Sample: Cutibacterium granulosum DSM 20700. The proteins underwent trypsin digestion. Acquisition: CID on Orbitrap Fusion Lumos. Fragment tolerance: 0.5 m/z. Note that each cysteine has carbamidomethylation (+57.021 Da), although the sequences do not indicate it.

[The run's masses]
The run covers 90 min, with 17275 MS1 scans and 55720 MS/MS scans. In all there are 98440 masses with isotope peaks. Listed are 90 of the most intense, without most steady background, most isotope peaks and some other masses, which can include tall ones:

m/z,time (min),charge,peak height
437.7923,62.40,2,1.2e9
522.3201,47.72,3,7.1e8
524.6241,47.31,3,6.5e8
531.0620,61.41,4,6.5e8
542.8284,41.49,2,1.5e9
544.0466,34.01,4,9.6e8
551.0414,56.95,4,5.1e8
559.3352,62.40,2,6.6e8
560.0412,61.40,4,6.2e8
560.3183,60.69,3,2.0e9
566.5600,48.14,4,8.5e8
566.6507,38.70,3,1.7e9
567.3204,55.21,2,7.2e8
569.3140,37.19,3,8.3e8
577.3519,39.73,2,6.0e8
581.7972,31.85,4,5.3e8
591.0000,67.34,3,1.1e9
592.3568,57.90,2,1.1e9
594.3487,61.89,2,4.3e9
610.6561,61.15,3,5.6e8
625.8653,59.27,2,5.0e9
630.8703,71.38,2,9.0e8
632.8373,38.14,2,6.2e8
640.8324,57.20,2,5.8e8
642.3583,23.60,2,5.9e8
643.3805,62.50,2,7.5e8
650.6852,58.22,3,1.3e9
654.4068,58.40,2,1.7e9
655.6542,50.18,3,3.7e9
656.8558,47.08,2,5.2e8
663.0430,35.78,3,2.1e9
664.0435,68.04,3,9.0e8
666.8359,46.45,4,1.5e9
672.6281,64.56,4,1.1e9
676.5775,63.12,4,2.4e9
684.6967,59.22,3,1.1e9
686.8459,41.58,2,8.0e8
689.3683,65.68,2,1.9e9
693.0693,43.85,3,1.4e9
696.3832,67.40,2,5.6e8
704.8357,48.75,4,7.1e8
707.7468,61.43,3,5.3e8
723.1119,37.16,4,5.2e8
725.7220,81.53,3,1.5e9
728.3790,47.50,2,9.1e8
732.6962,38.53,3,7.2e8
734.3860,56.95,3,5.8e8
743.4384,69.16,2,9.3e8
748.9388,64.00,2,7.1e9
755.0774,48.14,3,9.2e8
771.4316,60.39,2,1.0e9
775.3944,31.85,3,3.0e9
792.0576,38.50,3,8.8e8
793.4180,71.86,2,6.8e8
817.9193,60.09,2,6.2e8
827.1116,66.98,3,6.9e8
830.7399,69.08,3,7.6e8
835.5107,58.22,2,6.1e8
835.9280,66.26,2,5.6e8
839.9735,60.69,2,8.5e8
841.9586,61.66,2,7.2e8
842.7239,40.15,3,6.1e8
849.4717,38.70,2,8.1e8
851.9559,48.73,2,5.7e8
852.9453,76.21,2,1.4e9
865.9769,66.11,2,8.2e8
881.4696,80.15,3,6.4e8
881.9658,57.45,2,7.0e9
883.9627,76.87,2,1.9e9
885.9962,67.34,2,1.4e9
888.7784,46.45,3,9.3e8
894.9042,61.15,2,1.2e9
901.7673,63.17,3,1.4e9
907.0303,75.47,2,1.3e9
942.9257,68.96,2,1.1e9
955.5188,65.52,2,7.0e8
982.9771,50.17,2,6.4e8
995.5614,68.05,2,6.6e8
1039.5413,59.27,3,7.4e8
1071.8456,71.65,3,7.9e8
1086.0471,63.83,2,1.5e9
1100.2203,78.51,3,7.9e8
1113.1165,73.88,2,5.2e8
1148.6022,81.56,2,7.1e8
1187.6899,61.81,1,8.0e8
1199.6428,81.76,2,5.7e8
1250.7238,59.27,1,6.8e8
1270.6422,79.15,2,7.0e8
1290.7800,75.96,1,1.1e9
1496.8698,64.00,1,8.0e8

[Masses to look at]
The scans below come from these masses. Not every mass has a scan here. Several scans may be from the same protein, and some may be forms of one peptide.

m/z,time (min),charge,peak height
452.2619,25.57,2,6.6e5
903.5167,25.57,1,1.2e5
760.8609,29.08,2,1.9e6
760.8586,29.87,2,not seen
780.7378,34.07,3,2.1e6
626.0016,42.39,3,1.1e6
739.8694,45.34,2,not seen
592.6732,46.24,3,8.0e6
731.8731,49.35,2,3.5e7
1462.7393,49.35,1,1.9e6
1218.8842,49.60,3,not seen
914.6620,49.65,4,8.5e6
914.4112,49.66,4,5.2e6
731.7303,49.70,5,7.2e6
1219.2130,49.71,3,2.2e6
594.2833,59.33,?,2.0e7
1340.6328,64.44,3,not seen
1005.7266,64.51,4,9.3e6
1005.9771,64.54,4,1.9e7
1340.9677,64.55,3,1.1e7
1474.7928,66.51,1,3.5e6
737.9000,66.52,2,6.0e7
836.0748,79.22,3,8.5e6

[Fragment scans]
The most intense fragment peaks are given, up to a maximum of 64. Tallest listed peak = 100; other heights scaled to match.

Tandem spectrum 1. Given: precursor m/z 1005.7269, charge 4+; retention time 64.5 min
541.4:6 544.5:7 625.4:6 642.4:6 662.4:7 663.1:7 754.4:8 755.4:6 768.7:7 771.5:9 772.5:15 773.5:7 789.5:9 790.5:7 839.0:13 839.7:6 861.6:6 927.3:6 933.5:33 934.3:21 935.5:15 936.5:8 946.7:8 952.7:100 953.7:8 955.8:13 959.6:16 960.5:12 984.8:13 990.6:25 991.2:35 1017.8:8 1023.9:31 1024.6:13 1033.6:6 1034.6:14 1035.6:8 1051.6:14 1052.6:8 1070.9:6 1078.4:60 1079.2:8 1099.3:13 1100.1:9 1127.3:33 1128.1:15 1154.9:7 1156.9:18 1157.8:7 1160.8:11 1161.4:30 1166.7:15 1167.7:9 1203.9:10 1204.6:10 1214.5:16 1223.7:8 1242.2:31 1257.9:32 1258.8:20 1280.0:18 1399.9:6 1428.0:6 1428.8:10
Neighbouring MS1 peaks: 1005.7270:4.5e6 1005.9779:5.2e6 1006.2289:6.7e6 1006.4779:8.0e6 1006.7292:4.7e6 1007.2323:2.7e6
Fragment annotation:
mz,ion
959.6,y10
544.5,y11(2+) +K
662.4,y13(2+) +HV
768.7,y15(2+) +LV
861.6,y16(2+) +W
955.8,y18(2+) +ST
1070.9,y20(2+) +DD
1099.3,y21(2+) +G
1156.9,y22(2+) +D
1214.5,y23(2+) +D
1257.9,y24(2+) +S
839.0,y24(3+)
933.5,y27(3+) +PGE
1428.0,y28(2+) +G
1023.9,y30(3+) +VD
1127.3,y32(3+) +FY
1160.8,y33(3+) +T
1203.9,y34(3+) +E
541.4,b5
642.4,b6 +T
789.5,b7 +F
952.7,b8 +Y
1051.6,b9 +V
1166.7,b10 +D
1223.7,b11 +G
625.4,b6-NH3
772.5,b7-NH3
1033.6,b9-H2O
1034.6,b9-NH3
771.5,b7-H2O or y22(3+)
773.5,b7-NH3+i
953.7,b8+i
960.5,y10+i
1035.6,b9-NH3+i
1052.6,b9+i
1167.7,b10+i
Sequences that fit:
1) ALLNETFYVDGPGESDDGDDSTWLVHVKPGSDATAVNK (0.99)

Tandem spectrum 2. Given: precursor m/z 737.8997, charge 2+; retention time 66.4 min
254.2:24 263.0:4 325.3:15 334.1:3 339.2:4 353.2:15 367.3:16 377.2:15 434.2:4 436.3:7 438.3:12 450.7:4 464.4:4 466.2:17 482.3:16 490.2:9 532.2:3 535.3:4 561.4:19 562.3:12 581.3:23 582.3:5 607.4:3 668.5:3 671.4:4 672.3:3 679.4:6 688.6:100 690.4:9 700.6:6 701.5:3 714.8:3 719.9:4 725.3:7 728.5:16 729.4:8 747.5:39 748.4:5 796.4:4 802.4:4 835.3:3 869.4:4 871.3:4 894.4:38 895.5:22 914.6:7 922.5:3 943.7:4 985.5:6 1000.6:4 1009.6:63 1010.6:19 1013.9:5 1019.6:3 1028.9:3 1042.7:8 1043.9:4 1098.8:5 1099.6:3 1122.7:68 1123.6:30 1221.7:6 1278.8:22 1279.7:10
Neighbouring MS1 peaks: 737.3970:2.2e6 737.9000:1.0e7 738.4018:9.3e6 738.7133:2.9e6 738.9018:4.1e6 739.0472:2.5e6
Fragment annotation:
mz,ion
377.2,y3 +TTR
490.2,y4 +L
561.4,y5 +A
690.4,y6 +E
747.5,y7 +G
894.4,y8 +F
1009.6,y9 +D
1122.7,y10 +L
1221.7,y11 +V
1278.8,y12 +G
688.6,y13(2+) +P
254.2,b3 +VPG
353.2,b4 +V
466.2,b5 +L
581.3,b6 +D
728.5,b7 +F
914.6,b9 +GE
985.5,b10 +A
1098.8,b11 +L
325.3,a4
438.3,a5
582.3,b6+i
729.4,b7+i
748.4,y7+i
895.5,y8+i
1010.6,y9+i
1099.6,b11+i
1123.6,y10+i
1279.7,y12+i
Sequences that fit:
1) VPGVLDFGEALTTR (0.99)

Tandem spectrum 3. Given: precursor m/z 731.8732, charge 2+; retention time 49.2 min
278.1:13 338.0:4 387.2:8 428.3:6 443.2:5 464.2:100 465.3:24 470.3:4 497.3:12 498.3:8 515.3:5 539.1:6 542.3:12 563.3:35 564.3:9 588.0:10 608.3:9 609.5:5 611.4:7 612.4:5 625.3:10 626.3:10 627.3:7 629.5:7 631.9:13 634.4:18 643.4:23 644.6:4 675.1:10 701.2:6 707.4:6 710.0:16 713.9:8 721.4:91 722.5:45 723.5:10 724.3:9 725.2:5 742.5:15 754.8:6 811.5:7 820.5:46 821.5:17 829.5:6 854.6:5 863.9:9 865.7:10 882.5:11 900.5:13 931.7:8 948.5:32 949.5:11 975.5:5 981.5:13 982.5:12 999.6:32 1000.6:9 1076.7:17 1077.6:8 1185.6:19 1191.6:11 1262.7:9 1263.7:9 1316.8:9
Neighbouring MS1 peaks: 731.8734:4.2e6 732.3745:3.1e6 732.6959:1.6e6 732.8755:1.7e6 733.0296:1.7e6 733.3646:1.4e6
Fragment annotation:
mz,ion
278.1,y2 +MK
464.2,y3 +W
563.3,y4 +V
634.4,y5 +A
721.4,y6 +S
820.5,y7 +V
948.5,y8 +Q
1076.7,y9 +Q
539.1,y9(2+)
1191.6,y10 +D
1262.7,y11 +A
631.9,y11(2+)
387.2,b4
515.3,b5 +Q
643.4,b6 +Q
742.5,b7 +V
829.5,b8 +S
900.5,b9 +A
999.6,b10 +V
1185.6,b11 +W
1316.8,b12 +M
497.3,b5-H2O
625.3,b6-H2O
811.5,b8-H2O
882.5,b9-H2O
981.5,b10-H2O
465.3,y3+i
564.3,y4+i
722.5,y6+i
821.5,y7+i
949.5,y8+i
1000.6,b10+i
1077.6,y9+i
Sequences that fit:
1) LSADQQVSAVWMK (0.99)

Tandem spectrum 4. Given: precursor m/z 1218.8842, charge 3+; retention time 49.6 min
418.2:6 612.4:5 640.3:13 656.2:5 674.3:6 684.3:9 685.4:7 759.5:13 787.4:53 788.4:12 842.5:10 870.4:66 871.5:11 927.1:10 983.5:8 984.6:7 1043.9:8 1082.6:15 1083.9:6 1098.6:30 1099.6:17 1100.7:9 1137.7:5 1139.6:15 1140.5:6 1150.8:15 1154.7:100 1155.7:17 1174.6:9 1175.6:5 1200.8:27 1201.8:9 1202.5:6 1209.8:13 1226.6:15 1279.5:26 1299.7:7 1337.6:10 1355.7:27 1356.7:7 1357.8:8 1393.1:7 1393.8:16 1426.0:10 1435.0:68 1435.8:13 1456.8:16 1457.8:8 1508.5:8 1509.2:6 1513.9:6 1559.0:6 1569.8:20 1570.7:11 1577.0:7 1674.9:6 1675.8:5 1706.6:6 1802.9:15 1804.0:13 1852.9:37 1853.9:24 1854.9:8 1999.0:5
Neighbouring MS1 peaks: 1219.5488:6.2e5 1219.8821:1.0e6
Fragment annotation:
mz,ion
418.2,y4
684.3,y6 +HE
870.4,y8 +GE
1082.6,y10 +PD
1139.6,y11 +G
1226.6,y12 +S
1355.7,y13 +E
1569.8,y15 +VD
1852.9,y18 +PAD
927.1,y18(2+)
1279.5,y24(2+)
1435.0,y27(2+) +PVD
1508.5,y28(2+) +F
1577.0,y29(2+) +H
1137.7,y31(3+) +EE
640.3,b5
787.4,b6 +F
983.5,b8 +PV
1098.6,b9 +D
1357.8,b11 +MQ
1456.8,b12 +V
1674.9,b14 +SM
1802.9,b15 +K
1150.8,b20(2+)
1393.1,b25(2+)
1337.6,y13-H2O
1426.0,y27-H2O(2+)
759.5,a6
788.4,b6+i
871.5,y8+i
1099.6,b9+i
1140.5,y11+i
1356.7,y13+i
1457.8,b12+i
1570.7,y15+i
1675.8,b14+i
1804.0,b15+i
1853.9,y18+i
Sequences that fit:
1) MIEEHFPVDMQVSMKPADVDESGPDGEHESGVR (0.99)

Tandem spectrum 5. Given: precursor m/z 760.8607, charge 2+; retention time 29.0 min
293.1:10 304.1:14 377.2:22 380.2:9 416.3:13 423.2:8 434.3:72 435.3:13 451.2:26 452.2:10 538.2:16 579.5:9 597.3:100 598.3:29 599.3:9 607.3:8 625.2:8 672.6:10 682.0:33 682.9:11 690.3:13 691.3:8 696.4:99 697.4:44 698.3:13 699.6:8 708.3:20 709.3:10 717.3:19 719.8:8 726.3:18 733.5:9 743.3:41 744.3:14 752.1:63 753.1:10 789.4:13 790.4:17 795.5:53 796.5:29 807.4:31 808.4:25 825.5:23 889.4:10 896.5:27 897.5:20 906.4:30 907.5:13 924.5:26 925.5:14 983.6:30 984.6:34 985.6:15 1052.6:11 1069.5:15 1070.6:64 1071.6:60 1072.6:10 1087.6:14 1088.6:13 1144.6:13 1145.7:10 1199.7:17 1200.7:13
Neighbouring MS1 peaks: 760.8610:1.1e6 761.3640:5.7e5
Fragment annotation:
mz,ion
377.2,y3 +TEK
434.3,y4 +G
597.3,y5 +Y
696.4,y6 +V
795.5,y7 +V
896.5,y8 +T
983.6,y9 +S
1070.6,y10 +S
1199.7,y11 +E
682.0,y12(2+) +Y
451.2,b4
538.2,b5 +S
625.2,b6 +S
726.3,b7 +T
825.5,b8 +V
924.5,b9 +V
1087.6,b10 +Y
1144.6,b11 +G
416.3,y4-H2O
1052.6,y10-H2O
304.1,b3-H2O
607.3,b6-H2O
708.3,b7-H2O
807.4,b8-H2O
906.4,b9-H2O
1069.5,b10-H2O
423.2,a4
752.1,parent-H2O(2+)
435.3,y4+i
452.2,b4+i
598.3,y5+i
697.4,y6+i
709.3,b7-H2O+i
796.5,y7+i
897.5,y8+i
907.5,b9-H2O+i
925.5,b9+i
1145.7,b11+i
1200.7,y11+i
Sequences that fit:
1) ASYESSTVVYGTEK (0.99)

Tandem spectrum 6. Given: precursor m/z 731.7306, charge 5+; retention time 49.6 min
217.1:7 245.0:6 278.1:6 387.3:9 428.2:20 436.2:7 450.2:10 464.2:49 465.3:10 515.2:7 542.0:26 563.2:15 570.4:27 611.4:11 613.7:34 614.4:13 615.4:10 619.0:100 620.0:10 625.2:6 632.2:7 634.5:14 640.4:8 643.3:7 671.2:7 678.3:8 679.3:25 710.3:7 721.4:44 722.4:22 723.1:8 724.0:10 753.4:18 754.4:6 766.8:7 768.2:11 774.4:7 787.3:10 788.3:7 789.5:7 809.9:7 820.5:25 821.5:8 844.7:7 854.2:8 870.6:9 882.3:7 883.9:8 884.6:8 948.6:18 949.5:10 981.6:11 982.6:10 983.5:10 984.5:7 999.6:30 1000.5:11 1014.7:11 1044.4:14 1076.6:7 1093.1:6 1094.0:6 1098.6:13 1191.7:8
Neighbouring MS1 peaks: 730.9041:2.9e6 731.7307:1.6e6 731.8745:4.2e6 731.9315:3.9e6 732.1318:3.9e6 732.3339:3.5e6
The same neutral mass as scan 4, in a different charge state and at about the same time. The peaks in common include scan 4's b5, b6, b9 and y8.
Fragment annotation:
mz,ion
870.6,y8
542.0,y10(2+) +PD
570.4,y11(2+) +G
613.7,y12(2+) +S
678.3,y13(2+) +E
766.8,y22(3+)
245.0,b2 +MI
640.4,b5 +EEH
787.3,b6 +F
1098.6,b9 +PVD
679.3,b11(2+) +MQ
1093.1,b19(2+)
217.1,a2
Sequences that fit:
1) MIEEHFPVDMQVSMKPADVDESGPDGEHESGVR (0.99)

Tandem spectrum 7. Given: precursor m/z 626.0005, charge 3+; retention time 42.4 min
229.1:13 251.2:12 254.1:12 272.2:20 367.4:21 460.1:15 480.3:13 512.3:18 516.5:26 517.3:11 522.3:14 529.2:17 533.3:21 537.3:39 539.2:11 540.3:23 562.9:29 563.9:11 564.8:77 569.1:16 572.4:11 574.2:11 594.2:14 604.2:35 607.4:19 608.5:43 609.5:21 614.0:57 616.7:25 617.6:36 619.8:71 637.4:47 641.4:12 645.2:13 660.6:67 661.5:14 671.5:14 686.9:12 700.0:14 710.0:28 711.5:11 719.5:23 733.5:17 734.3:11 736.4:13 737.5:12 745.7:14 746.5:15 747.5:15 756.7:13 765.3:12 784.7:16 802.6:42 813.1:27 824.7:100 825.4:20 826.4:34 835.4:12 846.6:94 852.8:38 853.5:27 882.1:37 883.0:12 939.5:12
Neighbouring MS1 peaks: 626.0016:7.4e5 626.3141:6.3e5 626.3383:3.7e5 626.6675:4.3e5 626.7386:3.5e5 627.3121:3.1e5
Fragment annotation:
mz,ion
637.4,y5
604.2,y10(2+)
660.6,y11(2+) +I
710.0,y12(2+) +V
824.7,y14(2+) +DN
882.1,y15(2+) +D
229.1,b2 +LD
533.3,y4-NH3
Sequences that fit:
1) LDDNVILVNENSQFKK (0.90)

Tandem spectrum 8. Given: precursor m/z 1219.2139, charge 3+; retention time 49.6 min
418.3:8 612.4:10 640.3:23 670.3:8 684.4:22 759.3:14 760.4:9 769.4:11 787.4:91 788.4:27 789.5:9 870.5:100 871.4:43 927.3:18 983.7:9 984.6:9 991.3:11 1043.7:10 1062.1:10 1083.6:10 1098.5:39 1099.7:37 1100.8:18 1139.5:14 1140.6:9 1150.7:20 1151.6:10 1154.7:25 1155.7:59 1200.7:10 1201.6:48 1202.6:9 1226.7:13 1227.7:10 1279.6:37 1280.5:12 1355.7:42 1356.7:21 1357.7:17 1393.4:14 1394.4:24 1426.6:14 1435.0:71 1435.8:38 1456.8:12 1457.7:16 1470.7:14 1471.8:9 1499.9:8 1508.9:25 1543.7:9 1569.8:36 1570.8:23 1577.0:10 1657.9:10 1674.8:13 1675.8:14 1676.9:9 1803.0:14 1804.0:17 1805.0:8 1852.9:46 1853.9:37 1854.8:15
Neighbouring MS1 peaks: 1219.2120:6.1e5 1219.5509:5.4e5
Fragment annotation:
mz,ion
418.3,y4
684.4,y6 +HE
870.5,y8 +GE
1139.5,y11 +GPD
1226.7,y12 +S
1355.7,y13 +E
1470.7,y14 +D
1569.8,y15 +V
1852.9,y18 +PAD
927.3,y18(2+)
1435.0,y27(2+)
1577.0,y29(2+) +HF
640.3,b5
787.4,b6 +F
1098.5,b9 +PVD
1456.8,b12 +MQV
1543.7,b13 +S
1674.8,b14 +M
1803.0,b15 +K
1043.7,b18(2+) +PAD
1150.7,b20(2+) +VD
1393.4,b25(2+)
769.4,b6-H2O
1201.6,a10
991.3,y19(2+) or b27(3+)
788.4,b6+i
871.4,y8+i
1140.6,y11+i
1227.7,y12+i
1356.7,y13+i
1471.8,y14+i
1570.8,y15+i
1675.8,b14+i
1804.0,b15+i
1853.9,y18+i
Sequences that fit:
1) MIEEHFPVDMQVSMKPADVDESGPDGEHESGVR as its M+1 isotope (0.75)
2) MIEEHFPVDMQ[+0.9840]VSMKPADVDESGPDGEHESGVR (0.20)
The 1 Da shift has two readings: isotope or deamidation.

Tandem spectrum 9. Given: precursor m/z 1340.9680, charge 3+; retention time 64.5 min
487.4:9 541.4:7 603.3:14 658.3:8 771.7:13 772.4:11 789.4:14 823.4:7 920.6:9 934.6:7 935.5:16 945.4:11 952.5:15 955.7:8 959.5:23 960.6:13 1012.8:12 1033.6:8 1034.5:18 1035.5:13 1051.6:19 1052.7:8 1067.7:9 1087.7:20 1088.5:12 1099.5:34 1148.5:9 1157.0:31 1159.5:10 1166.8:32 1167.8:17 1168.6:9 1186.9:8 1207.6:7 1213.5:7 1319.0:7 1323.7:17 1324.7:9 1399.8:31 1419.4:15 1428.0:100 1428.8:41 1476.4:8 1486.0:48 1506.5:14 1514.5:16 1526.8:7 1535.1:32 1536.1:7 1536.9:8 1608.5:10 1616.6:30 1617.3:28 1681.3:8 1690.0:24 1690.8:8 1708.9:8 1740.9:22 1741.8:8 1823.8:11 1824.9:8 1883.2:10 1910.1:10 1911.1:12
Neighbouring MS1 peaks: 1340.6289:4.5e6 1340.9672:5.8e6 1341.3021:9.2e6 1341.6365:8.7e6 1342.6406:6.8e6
Compared with scan 1, this peptide measures about 1.00 Da heavier. The peaks in common include scan 1's b5, b7, b8, b9, y22(2+) and y28(2+).
Fragment annotation:
mz,ion
1088.5,y11
1324.7,y13 +HV
1536.9,y15 +LV
1157.0,y22(2+)
771.7,y22(3+)
1399.8,y27(2+)
1428.0,y28(2+) +G
1486.0,y29(2+) +D
1535.1,y30(2+) +V
1616.6,y31(2+) +Y
1740.9,y33(2+) +TF
541.4,b5
789.4,b7 +TF
952.5,b8 +Y
1051.6,b9 +V
1708.9,b16
1823.8,b17 +D
1608.5,b30(2+)
1419.4,y28-H2O(2+)
1681.3,y32-H2O(2+)
1910.1,y36-H2O(2+)
772.4,b7-NH3
935.5,b8-NH3
1033.6,b9-H2O
1034.5,b9-NH3
1099.5,y21(2+) or b21(2+)
1035.5,b9-NH3+i
1052.7,b9+i
1824.9,b17+i
Sequences that fit:
1) ALLNETFYVDGPGESDDGDDSTWLVHVKPGSDATAVN[+0.9840]K (0.80)
2) ALLNETFYVDGPGESDDGDDSTWLVHVKPGSDATAVNK as its M+1 isotope (0.10)
The 1 Da shift has two readings: isotope or deamidation.

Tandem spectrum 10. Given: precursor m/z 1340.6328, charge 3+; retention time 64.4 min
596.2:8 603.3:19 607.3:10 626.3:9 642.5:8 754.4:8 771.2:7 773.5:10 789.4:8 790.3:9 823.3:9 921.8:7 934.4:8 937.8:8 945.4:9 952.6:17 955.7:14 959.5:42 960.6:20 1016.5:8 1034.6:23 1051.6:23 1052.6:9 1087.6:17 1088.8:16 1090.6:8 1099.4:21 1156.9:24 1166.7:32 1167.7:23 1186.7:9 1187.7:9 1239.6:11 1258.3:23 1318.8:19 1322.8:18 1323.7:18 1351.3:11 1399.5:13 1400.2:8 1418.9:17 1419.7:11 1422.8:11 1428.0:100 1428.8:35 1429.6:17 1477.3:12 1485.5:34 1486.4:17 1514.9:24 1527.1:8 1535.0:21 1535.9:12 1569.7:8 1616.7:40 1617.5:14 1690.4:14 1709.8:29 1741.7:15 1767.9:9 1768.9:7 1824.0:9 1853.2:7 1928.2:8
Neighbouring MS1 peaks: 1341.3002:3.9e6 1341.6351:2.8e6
Same neutral mass as scan 1, in a different charge state and at about the same time. Shared peaks include scan 1's b7, b8, b9, b10, y10, y18(2+), y22(2+) and y28(2+).
Fragment annotation:
mz,ion
603.3,y6
959.5,y10
1087.6,y11 +K
1186.7,y12 +V
1323.7,y13 +H
1422.8,y14 +V
1535.9,y15 +L
955.7,y18(2+) +STW
1156.9,y22(2+)
1399.5,y27(2+)
1428.0,y28(2+) +G
1485.5,y29(2+) +D
1535.0,y30(2+) +V
1616.7,y31(2+) +Y
642.5,b6
789.4,b7 +F
952.6,b8 +Y
1051.6,b9 +V
1166.7,b10 +D
1418.9,y28-H2O(2+)
1853.2,y35-H2O(2+)
934.4,b8-H2O
1034.6,b9-NH3
1099.4,b21(2+) or y21(2+)
960.6,y10+i
1052.6,b9+i
1167.7,b10+i
1187.7,y12+i
Sequences that fit:
1) ALLNETFYVDGPGESDDGDDSTWLVHVKPGSDATAVNK (0.90)

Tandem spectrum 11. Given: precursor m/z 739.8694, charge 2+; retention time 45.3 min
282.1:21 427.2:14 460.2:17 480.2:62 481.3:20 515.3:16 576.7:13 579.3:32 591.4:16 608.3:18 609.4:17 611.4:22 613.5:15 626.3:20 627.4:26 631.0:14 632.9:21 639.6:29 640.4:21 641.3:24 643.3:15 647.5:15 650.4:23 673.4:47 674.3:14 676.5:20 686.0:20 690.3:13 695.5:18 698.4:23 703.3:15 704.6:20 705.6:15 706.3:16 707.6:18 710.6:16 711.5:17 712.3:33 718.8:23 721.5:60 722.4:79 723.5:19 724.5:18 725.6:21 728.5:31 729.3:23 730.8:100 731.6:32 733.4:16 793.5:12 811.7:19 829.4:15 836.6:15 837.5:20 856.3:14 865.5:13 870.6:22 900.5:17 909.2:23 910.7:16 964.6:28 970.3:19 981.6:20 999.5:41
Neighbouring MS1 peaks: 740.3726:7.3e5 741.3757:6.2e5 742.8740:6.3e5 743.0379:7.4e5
Relative to scan 3, this peptide measures about 15.99 Da heavier. Shared peaks include that scan's b5, b6, b8, b9 and b10. Shifted by that mass: scan 3's y3 to 480.2, y4 to 579.3, y5 to 650.4, y7 to 836.6, y8 to 964.6.
Fragment annotation:
mz,ion
480.2,y3 +WM[+15.9949]K
579.3,y4 +V
650.4,y5 +A
836.6,y7 +VS
964.6,y8 +Q
515.3,b5
643.3,b6 +Q
829.4,b8 +VS
900.5,b9 +A
999.5,b10 +V
626.3,b6-NH3
981.6,b10-H2O
730.8,parent-H2O(2+)
481.3,y3+i
Sequences that fit:
1) LSADQQVSAVWM[+15.9949]K (0.99)

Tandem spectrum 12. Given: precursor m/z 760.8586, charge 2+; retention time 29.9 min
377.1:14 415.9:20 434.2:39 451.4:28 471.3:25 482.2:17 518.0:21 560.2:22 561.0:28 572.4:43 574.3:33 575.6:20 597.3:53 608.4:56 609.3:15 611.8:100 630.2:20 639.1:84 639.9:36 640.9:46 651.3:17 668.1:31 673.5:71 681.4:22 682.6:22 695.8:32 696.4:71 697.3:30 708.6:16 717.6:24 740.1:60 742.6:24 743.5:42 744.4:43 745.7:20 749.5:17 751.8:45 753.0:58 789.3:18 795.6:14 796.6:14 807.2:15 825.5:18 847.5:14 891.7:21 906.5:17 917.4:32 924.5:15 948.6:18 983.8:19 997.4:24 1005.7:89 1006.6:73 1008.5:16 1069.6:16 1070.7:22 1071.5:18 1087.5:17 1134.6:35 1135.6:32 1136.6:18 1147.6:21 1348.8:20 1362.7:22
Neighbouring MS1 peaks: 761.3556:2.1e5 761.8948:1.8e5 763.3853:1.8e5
Same precursor as scan 5. Shared peaks include that scan's b10, y3, y4, y5, y6, y7, y9 and y10.
Fragment annotation:
mz,ion
377.1,y3 +TEK
434.2,y4 +G
597.3,y5 +Y
696.4,y6 +V
795.6,y7 +V
983.8,y9 +ST
1070.7,y10 +S
1362.7,y12 +YE
451.4,b4
825.5,b8
924.5,b9 +V
1087.5,b10 +Y
906.5,b9-H2O
1069.6,b10-H2O
751.8,parent-H2O(2+)
697.3,y6+i
1071.5,y10+i
Sequences that fit:
1) ASYESSTVVYGTEK (0.99)

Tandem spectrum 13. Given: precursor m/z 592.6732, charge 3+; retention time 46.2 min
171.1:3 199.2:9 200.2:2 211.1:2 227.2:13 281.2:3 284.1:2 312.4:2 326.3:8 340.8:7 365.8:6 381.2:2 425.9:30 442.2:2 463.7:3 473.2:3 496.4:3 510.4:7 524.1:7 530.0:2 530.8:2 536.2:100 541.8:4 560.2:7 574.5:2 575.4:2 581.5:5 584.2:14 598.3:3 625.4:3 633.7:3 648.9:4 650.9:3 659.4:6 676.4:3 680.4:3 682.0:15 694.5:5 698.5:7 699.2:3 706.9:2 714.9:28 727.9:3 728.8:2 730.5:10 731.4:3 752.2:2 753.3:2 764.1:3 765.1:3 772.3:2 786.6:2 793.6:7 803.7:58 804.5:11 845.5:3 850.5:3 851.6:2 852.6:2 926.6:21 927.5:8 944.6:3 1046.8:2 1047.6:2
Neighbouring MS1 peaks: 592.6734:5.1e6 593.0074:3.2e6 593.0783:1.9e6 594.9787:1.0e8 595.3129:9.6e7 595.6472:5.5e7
Fragment annotation:
mz,ion
730.5,y6
365.8,y6(2+)
926.6,y8 +PV
598.3,y10(2+) +LR
698.5,y12(2+) +EA
803.7,y14(2+) +PL
536.2,y14(3+)
171.1,b2 +VA
510.4,b5 +PLE
581.5,b6 +A
694.5,b7 +L
850.5,b8 +R
425.9,b8(2+)
1046.8,b10 +PV
524.1,b10(2+)
731.4,y6+i
927.5,y8+i
1047.6,b10+i
Sequences that fit:
1) VAPLEALRPVPTVEER (0.99)

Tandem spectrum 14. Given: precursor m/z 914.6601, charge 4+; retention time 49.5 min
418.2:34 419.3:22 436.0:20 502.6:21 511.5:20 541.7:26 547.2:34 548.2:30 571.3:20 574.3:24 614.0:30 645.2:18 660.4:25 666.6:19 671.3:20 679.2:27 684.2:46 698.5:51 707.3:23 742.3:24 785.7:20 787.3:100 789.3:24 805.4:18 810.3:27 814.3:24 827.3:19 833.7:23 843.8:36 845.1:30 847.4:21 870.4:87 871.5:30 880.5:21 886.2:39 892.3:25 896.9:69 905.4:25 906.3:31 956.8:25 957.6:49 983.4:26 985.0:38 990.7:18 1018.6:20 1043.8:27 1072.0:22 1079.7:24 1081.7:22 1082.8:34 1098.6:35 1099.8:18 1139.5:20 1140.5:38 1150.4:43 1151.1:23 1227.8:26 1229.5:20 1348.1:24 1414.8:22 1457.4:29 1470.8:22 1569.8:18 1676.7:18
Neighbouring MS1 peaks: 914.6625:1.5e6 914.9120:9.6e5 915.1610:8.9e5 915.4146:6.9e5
Fragment annotation:
mz,ion
418.2,y4
547.2,y5 +E
684.2,y6 +H
870.4,y8 +GE
436.0,y8(2+)
1082.8,y10 +PD
541.7,y10(2+)
1139.5,y11 +G
614.0,y12(2+) +S
1470.8,y14 +DE
1569.8,y15 +V
956.8,y27(3+)
787.3,b6
983.4,b8 +PV
1098.6,b9 +D
1229.5,b10 +M
679.2,b11(2+) +Q
1043.8,b18(2+)
1150.4,b20(2+) +VD
871.5,y8+i
Sequences that fit:
1) MIEEHFPVDMQVSMKPADVDESGPDGEHESGVR as its M+1 isotope (0.85)

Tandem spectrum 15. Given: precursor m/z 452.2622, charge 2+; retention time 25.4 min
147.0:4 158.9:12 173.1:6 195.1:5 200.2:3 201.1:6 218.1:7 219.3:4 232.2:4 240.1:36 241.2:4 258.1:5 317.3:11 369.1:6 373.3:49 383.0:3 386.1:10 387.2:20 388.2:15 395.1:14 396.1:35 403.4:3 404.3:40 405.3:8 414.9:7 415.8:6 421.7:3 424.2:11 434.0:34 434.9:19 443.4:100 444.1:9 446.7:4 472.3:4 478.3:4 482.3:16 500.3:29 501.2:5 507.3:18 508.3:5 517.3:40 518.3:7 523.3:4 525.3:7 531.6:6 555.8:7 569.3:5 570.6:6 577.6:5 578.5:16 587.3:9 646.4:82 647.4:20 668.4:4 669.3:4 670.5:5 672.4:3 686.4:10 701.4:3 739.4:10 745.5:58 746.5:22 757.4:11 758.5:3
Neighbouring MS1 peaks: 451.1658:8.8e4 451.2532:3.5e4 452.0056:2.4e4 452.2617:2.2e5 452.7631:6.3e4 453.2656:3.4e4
Fragment annotation:
mz,ion
147.0,y1 +K
218.1,y2 +A
317.3,y3 +V
404.3,y4 +S
517.3,y5 +L
646.4,y6 +E
745.5,y7 +V
373.3,y7(2+)
258.1,b3 +GTV
387.2,b4 +E
500.3,b5 +L
587.3,b6 +S
686.4,b7 +V
757.4,b8 +A
200.2,y2-H2O
201.1,y2-NH3
240.1,b3-H2O
369.1,b4-H2O
482.3,b5-H2O
569.3,b6-H2O
668.4,b7-H2O
739.4,b8-H2O
472.3,a5
443.4,parent-H2O(2+)
405.3,y4+i
501.2,b5+i
518.3,y5+i
647.4,y6+i
746.5,y7+i
758.5,b8+i
Sequences that fit:
1) GTVELSVAK (0.99)

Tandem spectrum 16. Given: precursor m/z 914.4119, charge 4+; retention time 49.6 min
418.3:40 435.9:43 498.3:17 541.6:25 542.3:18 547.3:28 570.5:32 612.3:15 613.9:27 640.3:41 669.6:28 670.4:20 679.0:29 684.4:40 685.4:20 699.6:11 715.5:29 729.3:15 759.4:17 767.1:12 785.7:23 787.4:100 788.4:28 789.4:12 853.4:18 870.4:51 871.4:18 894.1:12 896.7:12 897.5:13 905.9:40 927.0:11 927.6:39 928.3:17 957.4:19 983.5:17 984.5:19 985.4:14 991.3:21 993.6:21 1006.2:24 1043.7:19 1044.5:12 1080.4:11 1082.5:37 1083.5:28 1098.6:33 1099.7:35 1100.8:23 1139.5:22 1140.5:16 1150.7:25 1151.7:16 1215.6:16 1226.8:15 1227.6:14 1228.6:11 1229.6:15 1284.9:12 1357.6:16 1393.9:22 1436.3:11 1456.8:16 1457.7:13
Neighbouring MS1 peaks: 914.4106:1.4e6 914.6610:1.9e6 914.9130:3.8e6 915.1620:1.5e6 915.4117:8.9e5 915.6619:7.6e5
The same neutral mass as scan 6, in a different charge state and at about the same time. Shared peaks include that scan's b5, b6, b9, y8, y11(2+) and y12(2+).
Fragment annotation:
mz,ion
418.3,y4
547.3,y5 +E
684.4,y6 +H
870.4,y8 +GE
435.9,y8(2+)
1082.5,y10 +PD
1139.5,y11 +G
570.5,y11(2+)
613.9,y12(2+) +S
927.0,y18(2+)
1099.7,y21(2+) +SMK
640.3,b5
787.4,b6 +F
983.5,b8 +PV
1098.6,b9 +D
1229.6,b10 +M
1357.6,b11 +Q
1456.8,b12 +V
1043.7,b18(2+)
1150.7,b20(2+) +VD
759.4,a6
729.3,b19(3+) or b12(2+)
853.4,y8-NH3 or y24(3+)
991.3,y19(2+) or b27(3+)
685.4,y6+i
788.4,b6+i
871.4,y8+i
1083.5,y10+i
1140.5,y11+i
1457.7,b12+i
Sequences that fit:
1) MIEEHFPVDMQVSMKPADVDESGPDGEHESGVR (0.99)

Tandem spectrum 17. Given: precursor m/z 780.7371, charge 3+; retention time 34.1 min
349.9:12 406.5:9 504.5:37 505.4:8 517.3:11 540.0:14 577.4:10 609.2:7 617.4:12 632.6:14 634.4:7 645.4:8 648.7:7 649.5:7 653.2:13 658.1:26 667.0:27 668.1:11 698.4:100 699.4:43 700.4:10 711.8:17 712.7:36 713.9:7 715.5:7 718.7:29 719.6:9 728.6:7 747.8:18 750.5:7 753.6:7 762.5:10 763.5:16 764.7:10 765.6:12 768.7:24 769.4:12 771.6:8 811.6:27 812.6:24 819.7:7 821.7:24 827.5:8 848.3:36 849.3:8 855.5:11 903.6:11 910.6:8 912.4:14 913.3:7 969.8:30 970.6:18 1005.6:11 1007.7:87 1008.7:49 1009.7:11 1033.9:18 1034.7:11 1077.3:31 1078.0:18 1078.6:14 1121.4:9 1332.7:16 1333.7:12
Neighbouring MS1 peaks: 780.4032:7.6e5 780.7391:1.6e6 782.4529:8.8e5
Fragment annotation:
mz,ion
698.4,y6
349.9,y6(2+)
811.6,y7 +L
406.5,y7(2+)
910.6,y8 +V
1007.7,y9 +P
504.5,y9(2+)
1078.6,y10 +A
540.0,y10(2+)
632.6,y12(2+) +GK
711.8,y14(2+) +SA
769.4,y15(2+) +D
819.7,y16(2+) +T
848.3,y17(2+) +G
912.4,y18(2+) +Q
969.8,y19(2+) +D
1033.9,y21(2+) +GA
1077.3,y22(2+) +S
718.7,y22(3+)
747.8,y23(3+) +S
517.3,b6
645.4,b7 +Q
1005.6,b11
1332.7,b15
667.0,b15(2+)
715.5,b16(2+) +P
821.7,b18(2+) +VL
617.4,a7
699.4,y6+i
1008.7,y9+i
1333.7,b15+i
Sequences that fit:
1) VSSGADQGTDSAGKAPVLPQNALR as its M+1 isotope (0.85)
2) VSSGADQ[+0.9840]GTDSAGKAPVLPQNALR (0.05)
3) VSSGADQGTDSAGKAPVLPQN[+0.9840]ALR (0.05)
The 1 Da shift has two readings: isotope or deamidation.

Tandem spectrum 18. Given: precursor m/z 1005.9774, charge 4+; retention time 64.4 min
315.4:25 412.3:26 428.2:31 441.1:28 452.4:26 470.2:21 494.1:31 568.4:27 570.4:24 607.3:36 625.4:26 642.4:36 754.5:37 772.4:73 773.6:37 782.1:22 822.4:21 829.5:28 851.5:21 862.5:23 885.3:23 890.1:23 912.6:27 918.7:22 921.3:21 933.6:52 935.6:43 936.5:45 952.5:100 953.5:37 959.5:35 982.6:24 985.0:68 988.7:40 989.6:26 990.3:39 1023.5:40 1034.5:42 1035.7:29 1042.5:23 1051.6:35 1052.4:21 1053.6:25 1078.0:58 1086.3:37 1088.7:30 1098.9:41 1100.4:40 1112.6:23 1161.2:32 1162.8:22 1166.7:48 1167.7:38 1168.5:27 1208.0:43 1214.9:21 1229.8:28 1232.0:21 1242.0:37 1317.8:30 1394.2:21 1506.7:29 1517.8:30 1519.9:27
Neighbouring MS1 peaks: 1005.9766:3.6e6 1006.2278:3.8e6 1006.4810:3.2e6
Fragment annotation:
mz,ion
862.5,y9
959.5,y10 +P
1078.0,y31(3+)
412.3,b4
642.4,b6 +ET
952.5,b8 +FY
1051.6,b9 +V
1166.7,b10 +D
1506.7,b14
1053.6,b29(3+)
1517.8,y15-H2O
625.4,b6-NH3
772.4,b7-NH3
773.6,b7-NH3+i
953.5,b8+i
1052.4,b9+i
1167.7,b10+i
Sequences that fit:
1) ALLNETFYVDGPGESDDGDDSTWLVHVKPGSDATAVNK as its M+1 isotope (0.75)
2) ALLN[+0.9840]ETFYVDGPGESDDGDDSTWLVHVKPGSDATAVNK (0.10)
The 1 Da shift has two readings: isotope or deamidation.

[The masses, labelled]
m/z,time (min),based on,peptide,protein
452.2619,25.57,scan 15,GTVELSVAK,"Efflux ABC transporter, permease protein (A0A9X5LTI3)"
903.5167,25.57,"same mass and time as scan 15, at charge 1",GTVELSVAK,"Efflux ABC transporter, permease protein (A0A9X5LTI3)"
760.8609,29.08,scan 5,ASYESSTVVYGTEK,"Efflux ABC transporter, permease protein (A0A9X5LTI3)"
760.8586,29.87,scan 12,ASYESSTVVYGTEK,"Efflux ABC transporter, permease protein (A0A9X5LTI3)"
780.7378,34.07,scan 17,VSSGADQGTDSAGKAPVLPQNALR as its M+1 isotope,"Efflux ABC transporter, permease protein (A0A9X5LTI3)"
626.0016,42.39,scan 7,LDDNVILVNENSQFKK,"Efflux ABC transporter, permease protein (A0A9X5LTI3)"
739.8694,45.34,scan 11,LSADQQVSAVWM[+15.9949]K,"Efflux ABC transporter, permease protein (A0A9X5LTI3)"
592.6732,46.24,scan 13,VAPLEALRPVPTVEER,"Efflux ABC transporter, permease protein (A0A9X5LTI3)"
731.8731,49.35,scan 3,LSADQQVSAVWMK,"Efflux ABC transporter, permease protein (A0A9X5LTI3)"
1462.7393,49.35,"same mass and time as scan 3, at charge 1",LSADQQVSAVWMK,"Efflux ABC transporter, permease protein (A0A9X5LTI3)"
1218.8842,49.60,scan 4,MIEEHFPVDMQVSMKPADVDESGPDGEHESGVR,"Efflux ABC transporter, permease protein (A0A9X5LTI3)"
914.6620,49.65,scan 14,MIEEHFPVDMQVSMKPADVDESGPDGEHESGVR as its M+1 isotope,"Efflux ABC transporter, permease protein (A0A9X5LTI3)"
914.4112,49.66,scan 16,MIEEHFPVDMQVSMKPADVDESGPDGEHESGVR,"Efflux ABC transporter, permease protein (A0A9X5LTI3)"
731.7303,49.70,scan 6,MIEEHFPVDMQVSMKPADVDESGPDGEHESGVR,"Efflux ABC transporter, permease protein (A0A9X5LTI3)"
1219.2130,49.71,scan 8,MIEEHFPVDMQVSMKPADVDESGPDGEHESGVR as its M+1 isotope (uncertain),"Efflux ABC transporter, permease protein (A0A9X5LTI3)"
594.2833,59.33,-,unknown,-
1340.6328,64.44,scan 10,ALLNETFYVDGPGESDDGDDSTWLVHVKPGSDATAVNK,"Efflux ABC transporter, permease protein (A0A9X5LTI3)"
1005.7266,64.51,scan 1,ALLNETFYVDGPGESDDGDDSTWLVHVKPGSDATAVNK,"Efflux ABC transporter, permease protein (A0A9X5LTI3)"
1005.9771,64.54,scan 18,ALLNETFYVDGPGESDDGDDSTWLVHVKPGSDATAVNK as its M+1 isotope (uncertain),"Efflux ABC transporter, permease protein (A0A9X5LTI3)"
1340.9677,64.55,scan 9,ALLNETFYVDGPGESDDGDDSTWLVHVKPGSDATAVN[+0.9840]K (uncertain),"Efflux ABC transporter, permease protein (A0A9X5LTI3)"
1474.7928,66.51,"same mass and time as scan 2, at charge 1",VPGVLDFGEALTTR,"Efflux ABC transporter, permease protein (A0A9X5LTI3)"
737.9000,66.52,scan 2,VPGVLDFGEALTTR,"Efflux ABC transporter, permease protein (A0A9X5LTI3)"
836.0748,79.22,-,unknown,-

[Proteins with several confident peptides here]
- Scans 1, 2, 3, 4, 5, 6, 7, 8, 9, 10, 11, 12, 13, 14, 15, 16, 17 and 18: 9 peptides of Efflux ABC transporter, permease protein (L860_05990, A0A9X5LTI3). These scans cover residues 166-203, 364-379, 498-554, 581-594, 608-623, 634-656 and 662-674 of its 850 residues.